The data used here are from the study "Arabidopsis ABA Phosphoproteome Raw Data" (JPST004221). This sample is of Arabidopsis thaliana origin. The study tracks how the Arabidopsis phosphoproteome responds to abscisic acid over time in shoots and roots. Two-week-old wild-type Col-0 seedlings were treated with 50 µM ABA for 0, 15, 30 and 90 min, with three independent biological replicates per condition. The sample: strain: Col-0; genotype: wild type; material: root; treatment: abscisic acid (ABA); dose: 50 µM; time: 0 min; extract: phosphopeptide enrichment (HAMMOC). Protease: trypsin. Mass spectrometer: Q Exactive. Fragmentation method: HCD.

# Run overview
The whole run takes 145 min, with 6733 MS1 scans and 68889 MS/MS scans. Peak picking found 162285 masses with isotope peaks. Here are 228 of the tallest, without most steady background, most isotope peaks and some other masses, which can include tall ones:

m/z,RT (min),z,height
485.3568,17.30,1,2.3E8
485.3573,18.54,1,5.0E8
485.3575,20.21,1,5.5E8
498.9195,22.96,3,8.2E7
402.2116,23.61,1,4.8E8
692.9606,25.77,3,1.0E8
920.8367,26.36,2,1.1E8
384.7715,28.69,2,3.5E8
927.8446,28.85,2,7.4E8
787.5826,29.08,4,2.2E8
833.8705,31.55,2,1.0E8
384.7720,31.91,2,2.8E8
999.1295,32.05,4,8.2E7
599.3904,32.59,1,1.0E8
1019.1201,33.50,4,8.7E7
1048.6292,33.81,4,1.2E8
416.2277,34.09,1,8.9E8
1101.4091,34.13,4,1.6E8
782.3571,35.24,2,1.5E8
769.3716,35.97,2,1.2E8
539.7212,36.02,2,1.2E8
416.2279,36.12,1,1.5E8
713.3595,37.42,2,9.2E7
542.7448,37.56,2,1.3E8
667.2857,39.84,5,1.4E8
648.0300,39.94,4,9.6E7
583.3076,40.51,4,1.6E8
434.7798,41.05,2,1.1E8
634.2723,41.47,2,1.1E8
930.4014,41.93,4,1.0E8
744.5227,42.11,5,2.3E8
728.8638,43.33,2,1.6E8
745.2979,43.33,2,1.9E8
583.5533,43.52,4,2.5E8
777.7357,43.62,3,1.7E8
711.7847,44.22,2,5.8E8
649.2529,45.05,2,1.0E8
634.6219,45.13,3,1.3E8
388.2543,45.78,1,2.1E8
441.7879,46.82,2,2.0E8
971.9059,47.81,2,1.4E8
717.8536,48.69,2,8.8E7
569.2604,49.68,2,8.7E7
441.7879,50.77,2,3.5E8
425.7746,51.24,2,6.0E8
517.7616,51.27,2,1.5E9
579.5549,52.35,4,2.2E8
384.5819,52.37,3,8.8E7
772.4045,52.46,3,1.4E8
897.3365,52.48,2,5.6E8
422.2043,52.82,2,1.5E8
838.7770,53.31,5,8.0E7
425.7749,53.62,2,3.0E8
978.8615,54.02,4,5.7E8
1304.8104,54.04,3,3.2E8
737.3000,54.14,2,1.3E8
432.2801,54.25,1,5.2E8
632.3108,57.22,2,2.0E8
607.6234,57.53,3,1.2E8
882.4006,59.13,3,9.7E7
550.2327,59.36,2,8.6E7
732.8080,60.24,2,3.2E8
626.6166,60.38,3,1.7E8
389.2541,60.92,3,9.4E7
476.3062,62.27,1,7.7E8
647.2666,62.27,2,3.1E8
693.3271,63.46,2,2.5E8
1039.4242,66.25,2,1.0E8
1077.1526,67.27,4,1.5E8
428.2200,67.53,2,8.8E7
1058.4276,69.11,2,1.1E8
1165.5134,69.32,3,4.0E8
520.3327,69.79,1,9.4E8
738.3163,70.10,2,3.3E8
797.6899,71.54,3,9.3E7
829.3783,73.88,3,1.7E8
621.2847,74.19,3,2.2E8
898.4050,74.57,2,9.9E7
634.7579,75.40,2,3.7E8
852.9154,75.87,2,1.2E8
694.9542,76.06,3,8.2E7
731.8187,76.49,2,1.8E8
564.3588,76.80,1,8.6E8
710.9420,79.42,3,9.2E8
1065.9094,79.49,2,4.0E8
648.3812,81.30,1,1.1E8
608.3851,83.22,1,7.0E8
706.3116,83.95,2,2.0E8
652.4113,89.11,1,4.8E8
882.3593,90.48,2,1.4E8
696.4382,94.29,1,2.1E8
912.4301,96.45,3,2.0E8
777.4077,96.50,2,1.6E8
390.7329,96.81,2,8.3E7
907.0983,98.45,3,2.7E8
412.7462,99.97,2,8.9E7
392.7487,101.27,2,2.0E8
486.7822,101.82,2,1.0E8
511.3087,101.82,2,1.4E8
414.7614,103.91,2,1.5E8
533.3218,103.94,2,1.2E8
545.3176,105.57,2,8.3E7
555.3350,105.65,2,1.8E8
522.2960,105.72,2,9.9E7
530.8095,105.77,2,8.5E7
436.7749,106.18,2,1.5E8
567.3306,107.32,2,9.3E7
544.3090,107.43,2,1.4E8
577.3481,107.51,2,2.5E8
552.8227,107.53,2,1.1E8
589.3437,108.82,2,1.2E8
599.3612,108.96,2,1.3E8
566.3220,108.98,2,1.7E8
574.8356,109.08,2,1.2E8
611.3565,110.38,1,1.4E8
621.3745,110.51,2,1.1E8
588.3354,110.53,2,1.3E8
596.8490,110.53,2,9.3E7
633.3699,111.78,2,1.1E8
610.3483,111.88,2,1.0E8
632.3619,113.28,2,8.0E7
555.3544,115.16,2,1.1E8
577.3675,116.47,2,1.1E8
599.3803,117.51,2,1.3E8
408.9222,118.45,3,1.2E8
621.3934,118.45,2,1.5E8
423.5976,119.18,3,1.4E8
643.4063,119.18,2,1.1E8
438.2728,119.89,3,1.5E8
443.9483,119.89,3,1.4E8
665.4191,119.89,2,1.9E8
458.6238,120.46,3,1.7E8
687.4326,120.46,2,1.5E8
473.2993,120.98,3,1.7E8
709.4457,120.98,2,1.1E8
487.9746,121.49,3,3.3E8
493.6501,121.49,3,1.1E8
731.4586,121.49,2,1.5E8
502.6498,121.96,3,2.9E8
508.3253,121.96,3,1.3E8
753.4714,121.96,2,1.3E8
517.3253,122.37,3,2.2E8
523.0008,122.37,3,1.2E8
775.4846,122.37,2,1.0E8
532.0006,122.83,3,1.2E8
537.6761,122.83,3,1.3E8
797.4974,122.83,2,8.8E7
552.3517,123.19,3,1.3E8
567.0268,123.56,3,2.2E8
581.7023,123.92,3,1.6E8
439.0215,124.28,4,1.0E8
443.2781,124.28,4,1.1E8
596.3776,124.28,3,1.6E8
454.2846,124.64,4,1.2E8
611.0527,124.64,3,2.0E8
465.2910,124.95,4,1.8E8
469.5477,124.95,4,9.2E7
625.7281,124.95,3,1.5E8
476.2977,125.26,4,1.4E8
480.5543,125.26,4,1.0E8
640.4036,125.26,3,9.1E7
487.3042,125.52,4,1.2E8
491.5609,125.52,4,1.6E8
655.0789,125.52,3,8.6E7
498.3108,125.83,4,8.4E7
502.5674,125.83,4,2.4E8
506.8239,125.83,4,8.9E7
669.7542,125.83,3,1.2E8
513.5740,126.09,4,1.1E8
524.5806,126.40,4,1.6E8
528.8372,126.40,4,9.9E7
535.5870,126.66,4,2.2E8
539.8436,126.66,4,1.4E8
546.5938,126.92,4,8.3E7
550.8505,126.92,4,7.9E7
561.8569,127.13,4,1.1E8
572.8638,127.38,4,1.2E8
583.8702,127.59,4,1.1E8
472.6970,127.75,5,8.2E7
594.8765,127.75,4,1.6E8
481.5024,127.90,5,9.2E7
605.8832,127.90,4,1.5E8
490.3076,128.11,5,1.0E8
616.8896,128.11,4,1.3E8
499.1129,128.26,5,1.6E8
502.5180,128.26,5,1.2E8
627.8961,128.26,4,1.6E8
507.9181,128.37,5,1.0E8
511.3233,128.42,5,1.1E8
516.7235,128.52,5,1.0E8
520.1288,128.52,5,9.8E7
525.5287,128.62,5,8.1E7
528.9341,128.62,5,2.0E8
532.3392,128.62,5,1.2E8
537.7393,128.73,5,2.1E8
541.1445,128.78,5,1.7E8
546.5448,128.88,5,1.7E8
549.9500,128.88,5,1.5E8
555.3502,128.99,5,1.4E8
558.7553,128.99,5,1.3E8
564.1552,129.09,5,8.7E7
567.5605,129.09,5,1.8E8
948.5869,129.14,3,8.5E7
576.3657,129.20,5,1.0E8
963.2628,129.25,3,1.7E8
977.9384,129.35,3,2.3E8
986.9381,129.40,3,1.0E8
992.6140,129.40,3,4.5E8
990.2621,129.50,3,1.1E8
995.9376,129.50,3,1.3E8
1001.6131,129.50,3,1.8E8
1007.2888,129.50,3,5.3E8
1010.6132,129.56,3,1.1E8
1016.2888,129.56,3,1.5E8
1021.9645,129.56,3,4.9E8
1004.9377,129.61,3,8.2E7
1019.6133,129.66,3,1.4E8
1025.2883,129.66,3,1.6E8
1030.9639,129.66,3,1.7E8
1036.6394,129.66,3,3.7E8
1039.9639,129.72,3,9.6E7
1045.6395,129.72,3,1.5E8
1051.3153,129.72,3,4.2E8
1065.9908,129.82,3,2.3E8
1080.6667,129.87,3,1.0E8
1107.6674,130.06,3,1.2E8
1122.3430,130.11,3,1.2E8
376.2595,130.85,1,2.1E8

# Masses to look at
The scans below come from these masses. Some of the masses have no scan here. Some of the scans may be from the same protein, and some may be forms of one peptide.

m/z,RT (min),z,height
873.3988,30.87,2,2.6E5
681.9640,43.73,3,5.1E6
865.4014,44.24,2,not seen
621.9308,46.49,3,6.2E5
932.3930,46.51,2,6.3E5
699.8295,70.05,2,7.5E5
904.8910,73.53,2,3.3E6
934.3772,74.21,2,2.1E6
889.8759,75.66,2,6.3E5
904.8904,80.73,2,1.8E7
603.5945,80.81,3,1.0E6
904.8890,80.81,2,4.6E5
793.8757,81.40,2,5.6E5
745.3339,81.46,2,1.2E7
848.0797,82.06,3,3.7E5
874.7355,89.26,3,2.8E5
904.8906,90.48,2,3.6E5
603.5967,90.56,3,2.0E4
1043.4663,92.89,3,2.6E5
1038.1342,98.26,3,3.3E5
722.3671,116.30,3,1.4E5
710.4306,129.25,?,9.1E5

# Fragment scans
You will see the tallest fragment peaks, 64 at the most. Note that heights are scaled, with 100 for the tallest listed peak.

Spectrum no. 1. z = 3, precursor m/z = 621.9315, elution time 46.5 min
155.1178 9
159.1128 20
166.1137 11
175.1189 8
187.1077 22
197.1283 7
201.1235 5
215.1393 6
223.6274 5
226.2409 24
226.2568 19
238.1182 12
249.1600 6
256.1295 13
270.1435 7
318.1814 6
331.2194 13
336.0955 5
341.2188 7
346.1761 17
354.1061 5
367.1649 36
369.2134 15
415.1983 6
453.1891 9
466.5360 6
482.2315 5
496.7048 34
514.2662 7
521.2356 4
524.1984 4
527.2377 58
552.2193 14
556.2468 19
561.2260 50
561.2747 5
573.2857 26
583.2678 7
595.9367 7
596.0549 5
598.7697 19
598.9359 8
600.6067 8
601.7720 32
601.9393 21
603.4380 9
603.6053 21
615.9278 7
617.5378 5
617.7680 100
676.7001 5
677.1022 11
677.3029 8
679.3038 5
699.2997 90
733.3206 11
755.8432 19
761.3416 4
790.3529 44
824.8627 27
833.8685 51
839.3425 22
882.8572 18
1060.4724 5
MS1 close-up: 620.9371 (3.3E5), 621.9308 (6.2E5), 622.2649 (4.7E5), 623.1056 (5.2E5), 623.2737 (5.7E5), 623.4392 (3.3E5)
Labelled peaks: 175.1189 is y1+, 331.2194 is y2+, 166.1137 is y2++, 223.6274 is y3++, 561.2747 is y4+, 733.3206 is y6+, 367.1649 is y6++, 453.1891 is y8++, 496.7048 is y9++, 561.2260 is y10++, 617.7680 is y11++, 699.2997 is y12++, 755.8432 is y13++, 839.3425 is y14++, 882.8572 is y15++, 187.1077 is b2+, 354.1061 is b3+, 552.2193 is y10-H2O++, 790.3529 is y14-H3PO4++, 833.8685 is y15-H3PO4++, 256.1295 is b3-H3PO4+, 336.0955 is b3-H2O+, 369.2134 is b4-H3PO4+, 159.1128 is a2+, 615.9278 is precursor-H2O+++
Shortlist: {"VSS[Phospho]LYIESGN[Deamidated]GDDDRR": "85%", "anything else": "15%"}
Protein: S-type anion channel SLAH3 (SLAH3, Q9FLV9)

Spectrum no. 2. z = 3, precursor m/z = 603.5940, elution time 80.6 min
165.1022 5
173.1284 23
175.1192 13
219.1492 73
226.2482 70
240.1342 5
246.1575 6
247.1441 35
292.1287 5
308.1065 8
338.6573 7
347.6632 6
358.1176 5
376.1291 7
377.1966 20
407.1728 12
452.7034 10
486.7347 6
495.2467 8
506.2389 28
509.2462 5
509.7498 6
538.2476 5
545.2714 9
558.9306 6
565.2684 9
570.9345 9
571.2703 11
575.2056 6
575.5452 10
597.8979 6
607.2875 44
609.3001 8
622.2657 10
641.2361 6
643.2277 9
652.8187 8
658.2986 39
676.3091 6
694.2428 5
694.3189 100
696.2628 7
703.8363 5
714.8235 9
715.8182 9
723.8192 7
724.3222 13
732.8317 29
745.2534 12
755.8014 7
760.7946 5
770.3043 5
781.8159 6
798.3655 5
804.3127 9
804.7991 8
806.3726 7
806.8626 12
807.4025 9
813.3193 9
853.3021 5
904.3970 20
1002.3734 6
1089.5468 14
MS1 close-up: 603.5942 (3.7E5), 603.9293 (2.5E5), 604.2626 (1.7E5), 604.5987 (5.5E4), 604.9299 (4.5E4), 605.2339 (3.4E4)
Labelled peaks: 175.1192 is y1+, 246.1575 is y2+, 377.1966 is y3+, 506.2389 is y4+, 607.2875 is y5+, 694.3189 is y6+, 347.6632 is y6++, 807.4025 is y7+, 781.8159 is y13++, 247.1441 is b2+, 407.1728 is b3+, 622.2657 is b5+, 1002.3734 is b8+, 676.3091 is y6-H2O+, 338.6573 is y6-H2O++, 545.2714 is y10-H3PO4++, 609.3001 is y11-H3PO4++, 652.8187 is y12-H3PO4++, 732.8317 is y13-H3PO4++, 806.3726 is y14-H3PO4++, 904.3970 is b8-H3PO4+, 219.1492 is a2+, 570.9345 is precursor-H3PO4+++, 308.1065 is int(FC[Carbamidomethyl]), 358.1176 is int(C[Carbamidomethyl]SQ-H2O), 376.1291 is int(C[Carbamidomethyl]SQ), 571.2703 is precursor-H3PO4+++ isotope
Shortlist: {"VFC[Carbamidomethyl]SQVS[Phospho]NLSTEMAR": "99%"}
Protein: Enhancer of mRNA-decapping protein 4 (VCS, Q9LTT8)

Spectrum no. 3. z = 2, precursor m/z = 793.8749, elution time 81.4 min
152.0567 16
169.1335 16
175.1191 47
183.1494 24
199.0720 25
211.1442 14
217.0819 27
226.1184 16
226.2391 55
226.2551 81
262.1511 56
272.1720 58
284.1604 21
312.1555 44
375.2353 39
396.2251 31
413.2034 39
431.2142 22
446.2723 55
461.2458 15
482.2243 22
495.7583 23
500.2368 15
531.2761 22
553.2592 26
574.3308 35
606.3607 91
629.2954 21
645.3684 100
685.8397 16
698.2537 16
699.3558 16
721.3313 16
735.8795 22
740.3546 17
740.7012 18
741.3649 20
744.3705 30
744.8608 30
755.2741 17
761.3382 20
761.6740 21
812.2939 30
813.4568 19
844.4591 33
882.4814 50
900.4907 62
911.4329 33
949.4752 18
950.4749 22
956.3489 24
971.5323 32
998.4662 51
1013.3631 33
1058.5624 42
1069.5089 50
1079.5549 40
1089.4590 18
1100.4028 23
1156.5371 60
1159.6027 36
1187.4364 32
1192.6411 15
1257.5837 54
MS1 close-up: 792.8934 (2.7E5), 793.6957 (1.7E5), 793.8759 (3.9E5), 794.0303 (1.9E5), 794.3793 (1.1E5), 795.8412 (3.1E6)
Labelled peaks: 175.1191 is y1+, 262.1511 is y2+, 375.2353 is y3+, 446.2723 is y4+, 574.3308 is y5+, 645.3684 is y6+, 911.4329 is y8+, 998.4662 is y9+, 1069.5089 is y10+, 1156.5371 is y11+, 1257.5837 is y12+, 629.2954 is y12++, 685.8397 is y13++, 217.0819 is b2+, 431.2142 is b4+, 813.4568 is y8-H3PO4+, 900.4907 is y9-H3PO4+, 971.5323 is y10-H3PO4+, 1058.5624 is y11-H3PO4+, 1159.6027 is y12-H3PO4+, 199.0720 is b2-H2O+, 312.1555 is b3-H2O+, 413.2034 is b4-H2O+, 500.2368 is b5-H2O+
Shortlist: {"ESITSASS[Phospho]VAQALSR": "99%"}
Protein: Enhancer of mRNA-decapping protein 4 (VCS, Q9LTT8)

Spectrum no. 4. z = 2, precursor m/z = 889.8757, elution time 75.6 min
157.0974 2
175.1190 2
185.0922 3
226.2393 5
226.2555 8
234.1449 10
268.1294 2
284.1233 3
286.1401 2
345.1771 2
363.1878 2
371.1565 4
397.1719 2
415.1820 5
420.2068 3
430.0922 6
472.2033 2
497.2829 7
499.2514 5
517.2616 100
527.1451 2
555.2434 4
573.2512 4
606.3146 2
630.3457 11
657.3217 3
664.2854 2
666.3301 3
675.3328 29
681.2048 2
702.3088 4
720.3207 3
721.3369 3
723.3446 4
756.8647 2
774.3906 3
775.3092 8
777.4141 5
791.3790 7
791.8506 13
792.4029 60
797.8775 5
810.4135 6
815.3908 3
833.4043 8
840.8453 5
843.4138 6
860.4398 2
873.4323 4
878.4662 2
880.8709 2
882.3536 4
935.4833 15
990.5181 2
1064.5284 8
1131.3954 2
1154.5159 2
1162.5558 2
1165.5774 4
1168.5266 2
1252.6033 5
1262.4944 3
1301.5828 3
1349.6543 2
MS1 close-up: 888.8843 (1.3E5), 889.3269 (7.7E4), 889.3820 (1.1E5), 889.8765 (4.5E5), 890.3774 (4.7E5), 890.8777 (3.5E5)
Labelled peaks: 234.1449 is y2+, 363.1878 is y3+, 420.2068 is y4+, 517.2616 is y5+, 630.3457 is y6+, 777.4141 is y7+, 878.4662 is y8+, 935.4833 is y9+, 1064.5284 is y10+, 1165.5774 is y11+, 1252.6033 is y12+, 1349.6543 is y13+, 675.3328 is y13++, 756.8647 is y14++, 430.0922 is b3+, 527.1451 is b4+, 1262.4944 is b11+, 345.1771 is y3-H2O+, 499.2514 is y5-H2O+, 666.3301 is y13-H2O++, 1131.3954 is b10-H2O+, 880.8709 is precursor-H2O++, 157.0974 is int(PS-CO), 185.0922 is int(PS), 268.1294 is int(PST-H2O), 284.1233 is int(PGE), 286.1401 is int(PST), 371.1565 is int(PGES), 415.1820 is int(PSTE), 472.2033 is int(PSTEG), 573.2512 is int(PSTEGT)
Shortlist: {"DC[Trioxidation]YPSTEGTFIPGESK": "90%"}
Protein: Enhancer of mRNA-decapping protein 4 (VCS, Q9LTT8)

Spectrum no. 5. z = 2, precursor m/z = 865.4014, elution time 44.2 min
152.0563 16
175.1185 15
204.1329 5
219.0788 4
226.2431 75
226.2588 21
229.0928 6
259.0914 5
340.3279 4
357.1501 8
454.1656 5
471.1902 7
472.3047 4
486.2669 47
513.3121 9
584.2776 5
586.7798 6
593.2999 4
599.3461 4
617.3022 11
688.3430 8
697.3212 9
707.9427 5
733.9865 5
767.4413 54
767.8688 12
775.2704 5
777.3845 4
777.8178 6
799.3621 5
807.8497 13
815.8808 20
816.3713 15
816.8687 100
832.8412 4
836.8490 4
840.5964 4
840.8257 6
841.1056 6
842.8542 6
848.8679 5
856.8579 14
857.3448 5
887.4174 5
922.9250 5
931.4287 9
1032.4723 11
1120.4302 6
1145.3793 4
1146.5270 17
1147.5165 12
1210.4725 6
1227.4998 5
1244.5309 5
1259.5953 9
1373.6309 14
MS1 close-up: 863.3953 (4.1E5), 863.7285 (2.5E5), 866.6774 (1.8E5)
Labelled peaks: 175.1185 is y1+, 486.2669 is y4+, 617.3022 is y5+, 688.3430 is y6+, 931.4287 is y8+, 1032.4723 is y9+, 1146.5270 is y10+, 1259.5953 is y11+, 1373.6309 is y12+, 229.0928 is b2+, 357.1501 is b3+, 471.1902 is b4+, 584.2776 is b5+, 799.3621 is b7+, 1244.5309 is b11+, 454.1656 is b4-NH3+, 1227.4998 is b11-NH3+
Shortlist: {"NNQNLNTNEAMPVDR": "99%"}
Protein: S-type anion channel SLAH3 (SLAH3, Q9FLV9)

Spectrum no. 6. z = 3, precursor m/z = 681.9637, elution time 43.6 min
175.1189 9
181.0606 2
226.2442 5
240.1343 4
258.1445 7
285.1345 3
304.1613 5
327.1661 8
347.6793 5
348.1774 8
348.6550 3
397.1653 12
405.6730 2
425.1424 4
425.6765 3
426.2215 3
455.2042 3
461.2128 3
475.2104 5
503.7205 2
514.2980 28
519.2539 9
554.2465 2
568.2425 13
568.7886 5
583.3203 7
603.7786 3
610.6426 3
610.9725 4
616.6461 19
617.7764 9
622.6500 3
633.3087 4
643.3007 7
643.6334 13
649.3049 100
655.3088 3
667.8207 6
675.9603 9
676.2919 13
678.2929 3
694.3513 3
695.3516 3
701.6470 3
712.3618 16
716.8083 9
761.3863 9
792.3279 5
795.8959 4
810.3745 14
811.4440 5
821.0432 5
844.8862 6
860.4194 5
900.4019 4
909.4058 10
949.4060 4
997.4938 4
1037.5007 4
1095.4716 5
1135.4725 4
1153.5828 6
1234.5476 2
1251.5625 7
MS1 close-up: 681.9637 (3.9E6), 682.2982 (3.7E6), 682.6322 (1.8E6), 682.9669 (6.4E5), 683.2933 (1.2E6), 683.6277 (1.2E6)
Labelled peaks: 175.1189 is y1+, 304.1613 is y2+, 909.4058 is y7+, 455.2042 is y7++, 1234.5476 is y10+, 617.7764 is y10++, 810.3745 is b8+, 1135.4725 is b11+, 568.2425 is b11++, 949.4060 is y8-NH3+, 475.2104 is y8-NH3++, 675.9603 is precursor-H2O+++, 676.2919 is precursor-NH3+++
Shortlist: {"SSNFTVSSMHGDM[Oxidation]SQKER": "60%", "anything else": "40%"}
Protein: RNA helicase (C24_LOCUS12068, A0A5S9XAE9), if the peptide is right

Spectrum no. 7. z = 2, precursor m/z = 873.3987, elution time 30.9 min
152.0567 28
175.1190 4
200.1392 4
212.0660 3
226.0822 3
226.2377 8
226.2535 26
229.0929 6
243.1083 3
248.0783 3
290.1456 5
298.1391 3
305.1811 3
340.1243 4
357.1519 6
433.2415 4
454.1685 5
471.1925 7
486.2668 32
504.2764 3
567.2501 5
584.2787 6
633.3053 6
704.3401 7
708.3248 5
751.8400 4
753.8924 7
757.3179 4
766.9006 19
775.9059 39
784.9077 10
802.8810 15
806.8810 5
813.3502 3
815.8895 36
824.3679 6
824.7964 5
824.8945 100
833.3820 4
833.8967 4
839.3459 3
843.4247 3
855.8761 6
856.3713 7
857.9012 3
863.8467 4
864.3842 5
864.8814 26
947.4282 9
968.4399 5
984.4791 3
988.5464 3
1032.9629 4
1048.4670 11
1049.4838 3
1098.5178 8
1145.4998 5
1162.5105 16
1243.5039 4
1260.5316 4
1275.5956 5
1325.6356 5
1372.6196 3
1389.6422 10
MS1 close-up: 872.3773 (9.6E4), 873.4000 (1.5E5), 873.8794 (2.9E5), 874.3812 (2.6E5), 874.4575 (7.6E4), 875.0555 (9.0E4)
Compared with scan 5, this peptide measures about 15.99 Da heavier. Shared peaks include scan 5's b2+, b3+, b4+, b5+, y1+ and y4+. Shifted by that mass: scan 5's b11+ to 1260.5316, y5+ to 633.3053, y6+ to 704.3401, y8+ to 947.4282, y9+ to 1048.4670.
Labelled peaks: 175.1190 is y1+, 290.1456 is y2+, 486.2668 is y4+, 633.3053 is y5+, 704.3401 is y6+, 833.3820 is y7+, 947.4282 is y8+, 1048.4670 is y9+, 1162.5105 is y10+, 1275.5956 is y11+, 1389.6422 is y12+, 229.0929 is b2+, 357.1519 is b3+, 471.1925 is b4+, 584.2787 is b5+, 1260.5316 is b11+, 984.4791 is y9-CH4SO+, 1098.5178 is y10-CH4SO+, 1325.6356 is y12-CH4SO+, 1372.6196 is y12-NH3+, 212.0660 is b2-NH3+, 340.1243 is b3-NH3+, 454.1685 is b4-NH3+, 567.2501 is b5-NH3+, 1243.5039 is b11-NH3+, 864.3842 is precursor-H2O++, 864.8814 is precursor-NH3++
Shortlist: {"NNQNLNTNEAM[Oxidation]PVDR": "99%"}
Protein: S-type anion channel SLAH3 (SLAH3, Q9FLV9)

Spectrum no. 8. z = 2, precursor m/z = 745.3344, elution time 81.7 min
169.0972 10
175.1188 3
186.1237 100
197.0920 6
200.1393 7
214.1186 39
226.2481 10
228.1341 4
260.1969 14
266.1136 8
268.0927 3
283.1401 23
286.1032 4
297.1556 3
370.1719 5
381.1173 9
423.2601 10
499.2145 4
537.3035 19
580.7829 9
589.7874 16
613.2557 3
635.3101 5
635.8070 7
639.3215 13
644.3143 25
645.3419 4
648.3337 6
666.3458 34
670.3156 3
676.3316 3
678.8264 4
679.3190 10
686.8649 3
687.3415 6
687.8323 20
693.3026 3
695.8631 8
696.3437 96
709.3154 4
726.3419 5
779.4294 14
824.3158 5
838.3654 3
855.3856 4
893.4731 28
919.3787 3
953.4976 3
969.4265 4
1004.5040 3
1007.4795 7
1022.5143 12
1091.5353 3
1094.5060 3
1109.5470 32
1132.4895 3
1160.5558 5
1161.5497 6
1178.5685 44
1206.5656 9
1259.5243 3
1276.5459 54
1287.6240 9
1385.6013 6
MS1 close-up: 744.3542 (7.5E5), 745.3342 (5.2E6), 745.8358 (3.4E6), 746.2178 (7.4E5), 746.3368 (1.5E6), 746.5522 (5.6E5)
Labelled peaks: 260.1969 is y2+, 423.2601 is y3+, 537.3035 is y4+, 666.3458 is y5+, 779.4294 is y6+, 893.4731 is y7+, 1022.5143 is y8+, 1109.5470 is y9+, 1276.5459 is y10+, 214.1186 is b2+, 381.1173 is b3+, 824.3158 is b7+, 648.3337 is y5-H2O+, 1004.5040 is y8-H2O+, 1091.5353 is y9-H2O+, 1178.5685 is y10-H3PO4+, 1259.5243 is y10-NH3+, 589.7874 is y10-H3PO4++, 639.3215 is y11-H3PO4++, 197.0920 is b2-NH3+, 283.1401 is b3-H3PO4+, 370.1719 is b4-H3PO4+, 499.2145 is b5-H3PO4+, 613.2557 is b6-H3PO4+, 726.3419 is b7-H3PO4+, 855.3856 is b8-H3PO4+, 969.4265 is b9-H3PO4+, 1132.4895 is b10-H3PO4+, 186.1237 is a2+, 696.3437 is precursor-H3PO4++, 200.1393 is int(NI-CO), 228.1341 is int(NI)
Shortlist: {"NVS[Phospho]SENIENYLK": "99%"}
Protein: S-type anion channel SLAH3 (SLAH3, Q9FLV9)

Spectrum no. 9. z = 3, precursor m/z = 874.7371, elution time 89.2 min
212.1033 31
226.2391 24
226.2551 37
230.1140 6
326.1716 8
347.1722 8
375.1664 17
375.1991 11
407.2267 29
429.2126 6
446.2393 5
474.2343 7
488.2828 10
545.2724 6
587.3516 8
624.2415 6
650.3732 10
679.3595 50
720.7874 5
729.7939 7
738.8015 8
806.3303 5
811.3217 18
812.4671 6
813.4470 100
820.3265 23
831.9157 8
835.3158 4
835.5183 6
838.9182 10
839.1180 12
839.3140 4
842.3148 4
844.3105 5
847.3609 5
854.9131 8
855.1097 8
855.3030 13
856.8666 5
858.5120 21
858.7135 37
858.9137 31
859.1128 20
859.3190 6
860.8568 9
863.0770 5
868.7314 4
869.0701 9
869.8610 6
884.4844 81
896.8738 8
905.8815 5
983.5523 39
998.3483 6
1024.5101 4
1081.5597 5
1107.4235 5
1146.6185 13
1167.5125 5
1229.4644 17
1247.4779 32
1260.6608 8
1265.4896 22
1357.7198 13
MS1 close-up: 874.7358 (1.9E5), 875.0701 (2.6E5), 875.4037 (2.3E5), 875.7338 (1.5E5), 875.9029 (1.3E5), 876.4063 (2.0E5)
Labelled peaks: 375.1991 is y3+, 488.2828 is y4+, 587.3516 is y5+, 813.4470 is y7+, 407.2267 is y7++, 884.4844 is y8+, 983.5523 is y9+, 1146.6185 is y10+, 1260.6608 is y11+, 1357.7198 is y12+, 679.3595 is y12++, 1107.4235 is b9+, 1265.4896 is b11+, 738.8015 is b13++, 820.3265 is b14++, 869.8610 is b15++, 1167.5125 is b11-H3PO4+, 1247.4779 is b11-H2O+, 624.2415 is b11-H2O++, 729.7939 is b13-H2O++, 811.3217 is b14-H2O++, 860.8568 is b15-H2O++, 896.8738 is b16-NH3++, 868.7314 is precursor-H2O+++, 212.1033 is int(PN), 326.1716 is int(PEV), 375.1664 is int(PNY), 474.2343 is int(PNYV), 545.2724 is int(PNYVA), 869.0701 is precursor-H2O+++ isotope
Shortlist: {"EDGLLHT[Phospho]TC[Carbamidomethyl]GTPNYVAPEVINNK": "60%", "EDGLLHTT[Phospho]C[Carbamidomethyl]GTPNYVAPEVINNK": "30%"}
The doubt is over which residue is modified.
Protein: CBL-interacting serine/threonine-protein kinase 23 (CIPK23, Q93VD3)

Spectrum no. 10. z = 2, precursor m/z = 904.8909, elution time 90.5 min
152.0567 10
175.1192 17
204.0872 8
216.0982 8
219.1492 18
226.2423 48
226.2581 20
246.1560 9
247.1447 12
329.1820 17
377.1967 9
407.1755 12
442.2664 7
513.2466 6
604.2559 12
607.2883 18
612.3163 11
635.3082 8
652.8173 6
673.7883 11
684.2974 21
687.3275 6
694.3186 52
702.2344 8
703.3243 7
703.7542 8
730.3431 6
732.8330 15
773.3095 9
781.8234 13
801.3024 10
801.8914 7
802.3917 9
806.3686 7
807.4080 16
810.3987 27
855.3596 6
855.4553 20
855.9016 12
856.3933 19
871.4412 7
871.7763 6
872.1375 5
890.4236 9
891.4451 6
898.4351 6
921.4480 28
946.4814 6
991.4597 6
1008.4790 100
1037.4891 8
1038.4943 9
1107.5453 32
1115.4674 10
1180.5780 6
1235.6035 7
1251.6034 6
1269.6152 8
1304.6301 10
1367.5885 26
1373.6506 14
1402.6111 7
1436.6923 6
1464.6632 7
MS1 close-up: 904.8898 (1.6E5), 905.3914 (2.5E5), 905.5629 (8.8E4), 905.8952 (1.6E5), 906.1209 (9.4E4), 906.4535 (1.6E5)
Same neutral mass as scan 2, at another charge, but 10 min later. A modification may sit on another residue here, which would move the fragments between the two sites. Shared peaks include scan 2's b3+, y1+, y2+, y3+, y5+, y6+, y7+ and y13++.
Labelled peaks: 175.1192 is y1+, 246.1560 is y2+, 377.1967 is y3+, 607.2883 is y5+, 694.3186 is y6+, 807.4080 is y7+, 921.4480 is y8+, 1008.4790 is y9+, 1107.5453 is y10+, 1235.6035 is y11+, 1402.6111 is y12+, 781.8234 is y13++, 855.3596 is y14++, 247.1447 is b2+, 407.1755 is b3+, 702.2344 is b5+, 801.3024 is b6+, 1115.4674 is b9+, 991.4597 is y9-NH3+, 1304.6301 is y12-H3PO4+, 652.8173 is y12-H3PO4++, 1464.6632 is y13-H3PO4+, 732.8330 is y13-H3PO4++, 773.3095 is y13-NH3++, 806.3686 is y14-H3PO4++, 604.2559 is b5-H3PO4+, 703.3243 is b6-H3PO4+, 219.1492 is a2+, 855.9016 is precursor-H3PO4++
Shortlist: {"VFC[Carbamidomethyl]S[Phospho]QVSNLSTEMAR": "99%"}
Protein: Enhancer of mRNA-decapping protein 4 (VCS, Q9LTT8)

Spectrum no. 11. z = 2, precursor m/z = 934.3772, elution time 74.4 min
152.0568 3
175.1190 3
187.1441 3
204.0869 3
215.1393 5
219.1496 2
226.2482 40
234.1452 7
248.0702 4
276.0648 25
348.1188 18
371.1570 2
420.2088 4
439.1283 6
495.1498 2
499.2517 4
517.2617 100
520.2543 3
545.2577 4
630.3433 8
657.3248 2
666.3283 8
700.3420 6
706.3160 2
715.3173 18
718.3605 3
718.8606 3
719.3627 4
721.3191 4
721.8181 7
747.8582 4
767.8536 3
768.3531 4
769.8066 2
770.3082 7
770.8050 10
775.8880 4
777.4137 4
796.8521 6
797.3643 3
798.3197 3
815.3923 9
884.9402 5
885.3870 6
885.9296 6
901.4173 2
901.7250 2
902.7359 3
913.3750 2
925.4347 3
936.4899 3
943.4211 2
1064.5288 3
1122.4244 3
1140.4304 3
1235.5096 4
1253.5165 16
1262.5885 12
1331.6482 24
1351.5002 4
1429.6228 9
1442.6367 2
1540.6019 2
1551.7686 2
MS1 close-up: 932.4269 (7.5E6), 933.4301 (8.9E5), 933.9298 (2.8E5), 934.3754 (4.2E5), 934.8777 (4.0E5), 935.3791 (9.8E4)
Against scan 4, the neutral mass is about 89.00 Da heavier. Recurring here: scan 4's y2+, y4+, y5+, y6+, y7+ and y10+. Shifted by that mass: scan 4's b11+ to 1351.5002.
Labelled peaks: 234.1452 is y2+, 420.2088 is y4+, 517.2617 is y5+, 630.3433 is y6+, 777.4137 is y7+, 1064.5288 is y10+, 1429.6228 is y13+, 715.3173 is y13++, 796.8521 is y14++, 276.0648 is b2+, 439.1283 is b3+, 1351.5002 is b11+, 499.2517 is y5-H2O+, 1331.6482 is y13-H3PO4+, 666.3283 is y13-H3PO4++, 706.3160 is y13-H2O++, 747.8582 is y14-H3PO4++, 1140.4304 is b10-H3PO4+, 1253.5165 is b11-H3PO4+, 248.0702 is a2+, 885.3870 is precursor-H3PO4++, 371.1570 is int(PGES), 495.1498 is int(PS[Phospho]TE)
Shortlist: {"DC[Carbamidomethyl]YPS[Phospho]TEGTFIPGESK": "60%", "DC[Carbamidomethyl]YPST[Phospho]EGTFIPGESK": "40%"}
The doubt is over which residue is modified.
Protein: Enhancer of mRNA-decapping protein 4 (VCS, Q9LTT8)

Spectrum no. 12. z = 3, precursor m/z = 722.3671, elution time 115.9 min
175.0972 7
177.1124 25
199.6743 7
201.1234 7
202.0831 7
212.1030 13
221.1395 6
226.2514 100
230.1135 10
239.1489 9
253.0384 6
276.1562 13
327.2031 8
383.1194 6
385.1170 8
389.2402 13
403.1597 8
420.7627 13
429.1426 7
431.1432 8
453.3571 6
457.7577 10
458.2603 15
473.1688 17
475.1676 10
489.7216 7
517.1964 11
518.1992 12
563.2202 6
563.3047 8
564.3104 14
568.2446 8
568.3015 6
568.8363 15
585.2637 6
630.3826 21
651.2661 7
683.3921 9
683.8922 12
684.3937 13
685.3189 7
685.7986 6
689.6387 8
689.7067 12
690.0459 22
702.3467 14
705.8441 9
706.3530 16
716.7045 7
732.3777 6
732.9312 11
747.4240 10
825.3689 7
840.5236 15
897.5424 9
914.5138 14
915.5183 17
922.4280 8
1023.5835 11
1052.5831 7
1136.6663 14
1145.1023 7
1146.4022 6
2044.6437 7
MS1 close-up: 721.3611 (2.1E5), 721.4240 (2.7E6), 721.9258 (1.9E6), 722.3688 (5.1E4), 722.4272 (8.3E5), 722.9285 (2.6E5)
Labelled peaks: 276.1562 is y2+, 389.2402 is y3+, 630.3826 is y6+, 840.5236 is y8+, 420.7627 is y8++, 897.5424 is y9+, 732.3777 is y14++, 202.0831 is b3+, 403.1597 is b5+, 702.3467 is b8+, 1023.5835 is y11-H3PO4+, 1136.6663 is y12-H3PO4+, 568.8363 is y12-H3PO4++, 683.3921 is y14-H3PO4++, 732.9312 is y15-H3PO4++, 473.1688 is b6-NH3+, 585.2637 is b7-H2O+, 685.3189 is b8-NH3+, 689.7067 is precursor-H3PO4+++, 212.1030 is int(GGP), 683.8922 is y14-H3PO4++ isotope, 684.3937 is y14-H3PO4++ 2nd isotope, 690.0459 is precursor-H3PO4+++ isotope
Shortlist: {"SGGSNSLVTQLS[Phospho]GGPLGALLEK": "99%"}
Protein: Enhancer of mRNA-decapping protein 4 (VCS, Q9LTT8)

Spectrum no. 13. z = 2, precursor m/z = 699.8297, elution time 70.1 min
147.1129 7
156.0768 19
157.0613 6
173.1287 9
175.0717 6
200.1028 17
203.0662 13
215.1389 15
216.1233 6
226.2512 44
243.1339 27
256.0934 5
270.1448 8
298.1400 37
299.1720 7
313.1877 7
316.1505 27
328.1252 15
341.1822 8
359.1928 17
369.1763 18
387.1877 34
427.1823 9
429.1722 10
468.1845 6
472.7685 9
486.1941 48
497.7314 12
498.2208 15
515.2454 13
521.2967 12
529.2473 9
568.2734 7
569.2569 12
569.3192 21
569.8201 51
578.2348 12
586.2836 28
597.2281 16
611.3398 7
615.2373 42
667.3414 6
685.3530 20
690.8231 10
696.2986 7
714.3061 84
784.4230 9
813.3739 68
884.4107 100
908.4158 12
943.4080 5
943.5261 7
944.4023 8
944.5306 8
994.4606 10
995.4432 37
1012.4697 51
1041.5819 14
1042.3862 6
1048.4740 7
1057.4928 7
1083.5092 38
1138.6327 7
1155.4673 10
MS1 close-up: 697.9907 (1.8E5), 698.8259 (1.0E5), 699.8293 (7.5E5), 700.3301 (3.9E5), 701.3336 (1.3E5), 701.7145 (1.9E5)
Labelled peaks: 156.0768 is y1+, 328.1252 is y3+, 429.1722 is y4+, 486.1941 is y5+, 615.2373 is y6+, 714.3061 is y7+, 813.3739 is y8+, 884.4107 is y9+, 515.2454 is b5+, 586.2836 is b6+, 685.3530 is b7+, 784.4230 is b8+, 468.1845 is y5-H2O+, 597.2281 is y6-H2O+, 696.2986 is y7-H2O+, 995.4432 is y10-H2O+, 298.1400 is b3-NH3+, 369.1763 is b4-NH3+, 498.2208 is b5-NH3+, 568.2734 is b6-H2O+, 569.2569 is b6-NH3+, 667.3414 is b7-H2O+, 690.8231 is precursor-H2O++, 387.1877 is int(VEGT)
Shortlist: {"NSLAEAVVEGTGDH": "99%"}
Protein: Ferredoxin-dependent glutamate synthase 1, chloroplastic/mitochondrial (GLU1, Q9ZNZ7)

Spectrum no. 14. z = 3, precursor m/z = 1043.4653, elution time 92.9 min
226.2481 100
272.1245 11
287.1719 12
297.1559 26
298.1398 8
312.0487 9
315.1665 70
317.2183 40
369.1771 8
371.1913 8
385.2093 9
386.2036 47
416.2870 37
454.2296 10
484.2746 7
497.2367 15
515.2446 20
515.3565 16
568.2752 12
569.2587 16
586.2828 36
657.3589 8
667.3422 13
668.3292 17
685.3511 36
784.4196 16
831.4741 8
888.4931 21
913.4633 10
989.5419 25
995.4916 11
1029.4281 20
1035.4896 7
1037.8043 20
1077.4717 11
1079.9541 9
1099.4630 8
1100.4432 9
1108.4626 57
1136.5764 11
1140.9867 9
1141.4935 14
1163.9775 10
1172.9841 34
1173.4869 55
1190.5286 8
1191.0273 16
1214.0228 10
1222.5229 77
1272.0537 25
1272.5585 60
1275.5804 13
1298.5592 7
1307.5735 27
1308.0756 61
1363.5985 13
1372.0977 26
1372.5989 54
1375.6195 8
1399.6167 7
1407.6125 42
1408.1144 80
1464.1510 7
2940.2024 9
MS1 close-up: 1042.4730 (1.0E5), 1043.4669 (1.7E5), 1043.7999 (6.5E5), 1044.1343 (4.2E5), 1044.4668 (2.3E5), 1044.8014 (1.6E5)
Relative to scan 13, the neutral mass is about 1729.73 Da heavier. The peaks in common include scan 13's b5+, b6+, b7+ and b8+.
Labelled peaks: 317.2183 is y3+, 416.2870 is y4+, 515.3565 is y5+, 831.4741 is y8+, 888.4931 is y9+, 989.5419 is y10+, 1136.5764 is y11+, 1029.4281 is y18++, 1079.9541 is y19++, 1108.4626 is y20++, 1172.9841 is y21++, 1222.5229 is y22++, 1272.0537 is y23++, 1307.5735 is y24++, 1372.0977 is y25++, 1407.6125 is y26++, 1464.1510 is y27++, 315.1665 is b3+, 386.2036 is b4+, 515.2446 is b5+, 586.2828 is b6+, 685.3511 is b7+, 784.4196 is b8+, 913.4633 is b9+, 1099.4630 is y20-H2O++, 1140.9867 is y21-CH4SO++, 1163.9775 is y21-H2O++, 1190.5286 is y22-CH4SO++, 1275.5804 is y24-CH4SO++, 1298.5592 is y24-H2O++, 1375.6195 is y26-CH4SO++, 297.1559 is b3-H2O+, 298.1398 is b3-NH3+, 369.1771 is b4-NH3+, 497.2367 is b5-H2O+, 568.2752 is b6-H2O+, 569.2587 is b6-NH3+, 667.3422 is b7-H2O+, 668.3292 is b7-NH3+, 1363.5985 is b14-NH3+, 287.1719 is a3+, 657.3589 is a7+, 272.1245 is int(AEA), 371.1913 is int(AEAV), 385.2093 is int(LAEA), 1141.4935 is y21-CH4SO++ isotope, 1173.4869 is y21++ isotope, 1191.0273 is y22-CH4SO++ isotope, 1272.5585 is y23++ isotope, 1308.0756 is y24++ isotope, 1372.5989 is y25++ isotope, 1408.1144 is y26++ isotope
Shortlist: {"NSLAEAVVEGTGDHC[Carbamidomethyl]C[Carbamidomethyl]EYM[Oxidation]TGGC[Carbamidomethyl]VVVLGK": "99%"}
Protein: Ferredoxin-dependent glutamate synthase 1, chloroplastic/mitochondrial (GLU1, Q9ZNZ7)

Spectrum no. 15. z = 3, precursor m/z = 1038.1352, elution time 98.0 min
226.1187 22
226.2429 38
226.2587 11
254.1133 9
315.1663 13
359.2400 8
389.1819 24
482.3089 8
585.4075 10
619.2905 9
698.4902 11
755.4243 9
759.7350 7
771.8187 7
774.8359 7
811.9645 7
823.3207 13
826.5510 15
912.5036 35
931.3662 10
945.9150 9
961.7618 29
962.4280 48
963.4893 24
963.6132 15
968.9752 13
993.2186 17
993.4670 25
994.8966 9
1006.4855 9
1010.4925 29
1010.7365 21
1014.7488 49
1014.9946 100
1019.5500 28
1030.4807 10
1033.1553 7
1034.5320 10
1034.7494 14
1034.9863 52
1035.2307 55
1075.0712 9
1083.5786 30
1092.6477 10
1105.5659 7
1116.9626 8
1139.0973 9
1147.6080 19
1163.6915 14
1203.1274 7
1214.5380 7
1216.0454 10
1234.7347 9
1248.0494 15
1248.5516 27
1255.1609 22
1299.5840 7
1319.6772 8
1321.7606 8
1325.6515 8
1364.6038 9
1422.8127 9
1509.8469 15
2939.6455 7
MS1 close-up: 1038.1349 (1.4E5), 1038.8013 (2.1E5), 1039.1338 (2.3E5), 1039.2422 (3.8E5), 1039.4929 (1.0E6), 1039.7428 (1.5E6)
Against scan 14, the neutral mass is about 15.99 Da lighter. The peaks in common include that scan's b3+. Moved by the same mass, divided by the ion's charge: scan 14's y22++ to 1214.5380, y24++ to 1299.5840.
Labelled peaks: 1214.5380 is y22++, 1299.5840 is y24++, 315.1663 is b3+
Shortlist: {"NSLAEAVVEGTGDHC[Carbamidomethyl]C[Carbamidomethyl]EYMTGGC[Carbamidomethyl]VVVLGK": "60%", "anything else": "40%"}
Protein: Ferredoxin-dependent glutamate synthase 1, chloroplastic/mitochondrial (GLU1, Q9ZNZ7), if the peptide is right

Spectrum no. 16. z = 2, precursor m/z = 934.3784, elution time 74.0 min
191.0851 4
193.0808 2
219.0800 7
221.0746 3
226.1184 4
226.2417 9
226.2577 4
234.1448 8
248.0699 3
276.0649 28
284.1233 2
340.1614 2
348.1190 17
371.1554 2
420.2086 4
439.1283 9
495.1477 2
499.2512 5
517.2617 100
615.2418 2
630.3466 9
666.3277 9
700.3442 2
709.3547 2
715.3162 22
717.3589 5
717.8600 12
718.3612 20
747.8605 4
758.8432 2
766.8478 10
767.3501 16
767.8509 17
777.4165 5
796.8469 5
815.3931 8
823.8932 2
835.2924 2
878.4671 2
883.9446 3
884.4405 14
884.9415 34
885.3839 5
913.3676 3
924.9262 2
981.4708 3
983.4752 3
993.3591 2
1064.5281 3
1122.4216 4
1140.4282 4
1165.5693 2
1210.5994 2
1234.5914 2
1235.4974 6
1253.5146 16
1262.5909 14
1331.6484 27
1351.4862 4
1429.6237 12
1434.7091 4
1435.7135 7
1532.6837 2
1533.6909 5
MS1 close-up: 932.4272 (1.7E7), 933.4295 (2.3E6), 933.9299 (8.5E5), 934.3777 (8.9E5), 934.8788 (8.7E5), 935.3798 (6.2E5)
Relative to scan 4, the neutral mass is about 89.01 Da heavier. Shared peaks include that scan's y2+, y4+, y5+, y6+, y7+, y8+, y10+ and y11+. Shifted by that mass: that scan's b11+ to 1351.4862.
Labelled peaks: 234.1448 is y2+, 420.2086 is y4+, 517.2617 is y5+, 630.3466 is y6+, 777.4165 is y7+, 878.4671 is y8+, 1064.5281 is y10+, 1165.5693 is y11+, 1429.6237 is y13+, 715.3162 is y13++, 796.8469 is y14++, 276.0649 is b2+, 439.1283 is b3+, 1351.4862 is b11+, 499.2512 is y5-H2O+, 1234.5914 is y12-H3PO4+, 1331.6484 is y13-H3PO4+, 666.3277 is y13-H3PO4++, 747.8605 is y14-H3PO4++, 835.2924 is b7-H3PO4+, 993.3591 is b9-H3PO4+, 1140.4282 is b10-H3PO4+, 1253.5146 is b11-H3PO4+, 248.0699 is a2+, 885.3839 is precursor-H3PO4++, 284.1233 is int(PGE), 371.1554 is int(PGES), 495.1477 is int(PS[Phospho]TE)
Shortlist: {"DC[Carbamidomethyl]YPS[Phospho]TEGTFIPGESK": "90%", "DC[Carbamidomethyl]YPST[Phospho]EGTFIPGESK": "5%"}
The doubt is over which residue is modified.
Protein: Enhancer of mRNA-decapping protein 4 (VCS, Q9LTT8)

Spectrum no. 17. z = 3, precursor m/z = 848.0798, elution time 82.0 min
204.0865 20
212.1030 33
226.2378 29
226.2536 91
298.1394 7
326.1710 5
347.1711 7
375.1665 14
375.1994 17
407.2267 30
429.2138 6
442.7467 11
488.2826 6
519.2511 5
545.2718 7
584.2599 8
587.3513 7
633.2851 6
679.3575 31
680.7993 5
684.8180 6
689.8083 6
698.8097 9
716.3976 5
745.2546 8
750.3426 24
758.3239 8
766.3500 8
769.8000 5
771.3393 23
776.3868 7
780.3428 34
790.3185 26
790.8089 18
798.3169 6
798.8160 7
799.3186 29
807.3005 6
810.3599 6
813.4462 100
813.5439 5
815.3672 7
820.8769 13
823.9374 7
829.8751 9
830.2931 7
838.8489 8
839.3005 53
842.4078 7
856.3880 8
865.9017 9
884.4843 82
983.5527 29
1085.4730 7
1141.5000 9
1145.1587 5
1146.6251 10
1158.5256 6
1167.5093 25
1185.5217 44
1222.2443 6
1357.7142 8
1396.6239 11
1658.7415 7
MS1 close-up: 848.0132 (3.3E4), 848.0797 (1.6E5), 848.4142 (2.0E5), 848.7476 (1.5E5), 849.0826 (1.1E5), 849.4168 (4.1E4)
Labelled peaks: 375.1994 is y3+, 488.2826 is y4+, 587.3513 is y5+, 716.3976 is y6+, 813.4462 is y7+, 407.2267 is y7++, 884.4843 is y8+, 442.7467 is y8++, 983.5527 is y9+, 1146.6251 is y10+, 1357.7142 is y12+, 679.3575 is y12++, 1185.5217 is b11+, 1396.6239 is b13+, 698.8097 is b13++, 780.3428 is b14++, 1658.7415 is b15+, 829.8751 is b15++, 1167.5093 is b11-H2O+, 584.2599 is b11-H2O++, 689.8083 is b13-H2O++, 771.3393 is b14-H2O++, 820.8769 is b15-H2O++, 856.3880 is b16-H2O++, 842.4078 is precursor-NH3+++, 212.1030 is int(PN), 298.1394 is int(APE), 326.1710 is int(PEV), 375.1665 is int(PNY), 545.2718 is int(PNYVA)
Shortlist: {"EDGLLHTTC[Carbamidomethyl]GTPNYVAPEVINNK": "90%"}
Protein: CBL-interacting serine/threonine-protein kinase 23 (CIPK23, Q93VD3)

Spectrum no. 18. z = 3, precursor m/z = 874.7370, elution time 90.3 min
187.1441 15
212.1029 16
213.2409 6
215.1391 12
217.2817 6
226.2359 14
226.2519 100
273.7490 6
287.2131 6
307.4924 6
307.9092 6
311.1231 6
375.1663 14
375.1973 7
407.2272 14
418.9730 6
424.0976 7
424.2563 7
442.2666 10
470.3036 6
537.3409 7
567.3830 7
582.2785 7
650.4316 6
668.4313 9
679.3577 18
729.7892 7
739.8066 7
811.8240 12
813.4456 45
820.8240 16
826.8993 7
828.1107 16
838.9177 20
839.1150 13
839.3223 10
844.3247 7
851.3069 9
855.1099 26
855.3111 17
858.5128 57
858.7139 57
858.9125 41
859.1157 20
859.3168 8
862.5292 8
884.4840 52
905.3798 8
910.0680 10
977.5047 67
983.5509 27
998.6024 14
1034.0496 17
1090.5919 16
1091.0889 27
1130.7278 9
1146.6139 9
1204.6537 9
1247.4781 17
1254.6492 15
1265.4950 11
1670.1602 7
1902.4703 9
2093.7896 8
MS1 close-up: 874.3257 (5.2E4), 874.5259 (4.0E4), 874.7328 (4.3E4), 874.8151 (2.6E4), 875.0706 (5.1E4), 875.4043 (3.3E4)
Labelled peaks: 375.1973 is y3+, 813.4456 is y7+, 407.2272 is y7++, 884.4840 is y8+, 983.5509 is y9+, 1146.6139 is y10+, 679.3577 is y12++, 1265.4950 is b11+, 905.3798 is b16++, 1247.4781 is b11-H2O+, 729.7892 is b13-H2O++, 375.1663 is int(PNY)
Shortlist: {"EDGLLHT[Phospho]TC[Carbamidomethyl]GTPNYVAPEVINNK": "40%", "EDGLLHTT[Phospho]C[Carbamidomethyl]GTPNYVAPEVINNK": "35%", "EDGLLHTTC[Carbamidomethyl]GT[Phospho]PNYVAPEVINNK": "10%"}
The doubt is over which residue is modified.
Protein: CBL-interacting serine/threonine-protein kinase 23 (CIPK23, Q93VD3)

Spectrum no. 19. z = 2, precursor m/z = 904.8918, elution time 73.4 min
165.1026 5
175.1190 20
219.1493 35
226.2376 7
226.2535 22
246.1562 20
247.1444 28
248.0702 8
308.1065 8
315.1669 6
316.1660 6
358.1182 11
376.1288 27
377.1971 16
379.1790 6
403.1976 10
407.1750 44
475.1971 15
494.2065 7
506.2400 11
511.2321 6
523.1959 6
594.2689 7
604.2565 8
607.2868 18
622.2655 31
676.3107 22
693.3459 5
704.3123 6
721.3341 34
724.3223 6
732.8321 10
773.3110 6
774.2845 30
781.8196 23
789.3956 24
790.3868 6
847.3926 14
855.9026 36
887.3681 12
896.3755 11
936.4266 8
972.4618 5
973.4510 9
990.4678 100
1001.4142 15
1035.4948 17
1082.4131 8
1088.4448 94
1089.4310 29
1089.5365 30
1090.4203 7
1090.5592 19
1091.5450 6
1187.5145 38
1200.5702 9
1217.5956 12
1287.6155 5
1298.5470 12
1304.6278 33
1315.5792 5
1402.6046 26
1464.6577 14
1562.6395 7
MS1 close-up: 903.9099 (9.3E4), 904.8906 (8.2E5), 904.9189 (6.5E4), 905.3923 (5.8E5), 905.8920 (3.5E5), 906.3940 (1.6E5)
The same precursor as scan 10, but 17 min earlier. A modification may sit on another residue here, which would move the fragments between the two sites. Recurring here: that scan's b2+, b3+, y1+, y2+, y3+, y5+, y12+ and y13++.
Labelled peaks: 175.1190 is y1+, 246.1562 is y2+, 377.1971 is y3+, 506.2400 is y4+, 607.2868 is y5+, 774.2845 is y6+, 887.3681 is y7+, 1001.4142 is y8+, 1088.4448 is y9+, 1187.5145 is y10+, 1315.5792 is y11+, 1402.6046 is y12+, 1562.6395 is y13+, 781.8196 is y13++, 247.1444 is b2+, 407.1750 is b3+, 494.2065 is b4+, 622.2655 is b5+, 721.3341 is b6+, 1035.4948 is b9+, 676.3107 is y6-H3PO4+, 789.3956 is y7-H3PO4+, 990.4678 is y9-H3PO4+, 1089.5365 is y10-H3PO4+, 1217.5956 is y11-H3PO4+, 1298.5470 is y11-NH3+, 1304.6278 is y12-H3PO4+, 1464.6577 is y13-H3PO4+, 732.8321 is y13-H3PO4++, 773.3110 is y13-NH3++, 604.2565 is b5-H2O+, 704.3123 is b6-NH3+, 219.1493 is a2+, 379.1790 is a3+, 594.2689 is a5+, 855.9026 is precursor-H3PO4++, 896.3755 is precursor-NH3++, 248.0702 is int(C[Carbamidomethyl]S), 308.1065 is int(FC[Carbamidomethyl]), 315.1669 is int(SQV), 358.1182 is int(C[Carbamidomethyl]SQ-H2O), 376.1288 is int(C[Carbamidomethyl]SQ), 475.1971 is int(C[Carbamidomethyl]SQV), 523.1959 is int(FC[Carbamidomethyl]SQ)
Shortlist: {"VFC[Carbamidomethyl]SQVSNLS[Phospho]TEMAR": "95%", "VFC[Carbamidomethyl]SQVSNLST[Phospho]EMAR": "5%"}
The doubt is over which residue is modified.
Protein: Enhancer of mRNA-decapping protein 4 (VCS, Q9LTT8)

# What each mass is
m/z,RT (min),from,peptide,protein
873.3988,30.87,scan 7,NNQNLNTNEAM[Oxidation]PVDR,SLAH3
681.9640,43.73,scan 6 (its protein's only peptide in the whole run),SSNFTVSSMHGDM[Oxidation]SQKER (uncertain),"RNA helicase (A0A5S9XAE9), if the peptide is right (rests on one peptide)"
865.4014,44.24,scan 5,NNQNLNTNEAMPVDR,SLAH3
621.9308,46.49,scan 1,VSS[Phospho]LYIESGN[Deamidated]GDDDRR,SLAH3
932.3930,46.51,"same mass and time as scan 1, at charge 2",VSS[Phospho]LYIESGN[Deamidated]GDDDRR,SLAH3
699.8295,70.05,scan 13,NSLAEAVVEGTGDH,GLU1
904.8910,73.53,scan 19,VFC[Carbamidomethyl]SQVSNLS[Phospho]TEMAR (site uncertain),VCS
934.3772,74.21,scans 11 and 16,DC[Carbamidomethyl]YPS[Phospho]TEGTFIPGESK (site uncertain),VCS
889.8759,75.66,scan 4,DC[Trioxidation]YPSTEGTFIPGESK,VCS
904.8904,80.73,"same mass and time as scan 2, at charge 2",VFC[Carbamidomethyl]SQVS[Phospho]NLSTEMAR,VCS
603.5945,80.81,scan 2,VFC[Carbamidomethyl]SQVS[Phospho]NLSTEMAR,VCS
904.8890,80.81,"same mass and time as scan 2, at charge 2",VFC[Carbamidomethyl]SQVS[Phospho]NLSTEMAR,VCS
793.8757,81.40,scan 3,ESITSASS[Phospho]VAQALSR,VCS
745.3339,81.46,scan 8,NVS[Phospho]SENIENYLK,SLAH3
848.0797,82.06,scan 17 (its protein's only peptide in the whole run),EDGLLHTTC[Carbamidomethyl]GTPNYVAPEVINNK,CIPK23 (rests on one peptide)
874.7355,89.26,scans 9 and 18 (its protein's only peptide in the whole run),EDGLLHT[Phospho]TC[Carbamidomethyl]GTPNYVAPEVINNK (site uncertain),CIPK23 (rests on one peptide)
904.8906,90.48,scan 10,VFC[Carbamidomethyl]S[Phospho]QVSNLSTEMAR,VCS
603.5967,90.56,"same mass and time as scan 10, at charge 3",VFC[Carbamidomethyl]S[Phospho]QVSNLSTEMAR,VCS
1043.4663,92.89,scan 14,NSLAEAVVEGTGDHC[Carbamidomethyl]C[Carbamidomethyl]EYM[Oxidation]TGGC[Carbamidomethyl]VVVLGK,GLU1
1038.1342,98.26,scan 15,NSLAEAVVEGTGDHC[Carbamidomethyl]C[Carbamidomethyl]EYMTGGC[Carbamidomethyl]VVVLGK (uncertain),"GLU1, if the peptide is right"
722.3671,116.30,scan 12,SGGSNSLVTQLS[Phospho]GGPLGALLEK,VCS
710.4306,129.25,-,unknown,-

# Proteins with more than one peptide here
- Scans 1, 5, 7 and 8: 3 peptides of S-type anion channel SLAH3 (SLAH3, Q9FLV9). These scans cover residues 133-148, 211-225 and 599-610 of its 635 residues.
- Scans 2, 3, 4, 10, 11, 12, 16 and 19: 4 peptides of Enhancer of mRNA-decapping protein 4 (VCS, Q9LTT8). These scans cover residues 821-851, 1149-1163 and 1182-1203 of its 1344 residues.
- Scans 13 and 14: 2 peptides of Ferredoxin-dependent glutamate synthase 1, chloroplastic/mitochondrial (GLU1, Q9ZNZ7). These scans cover residues 1487-1515 of its 1622 residues. Scan 15 may belong here too.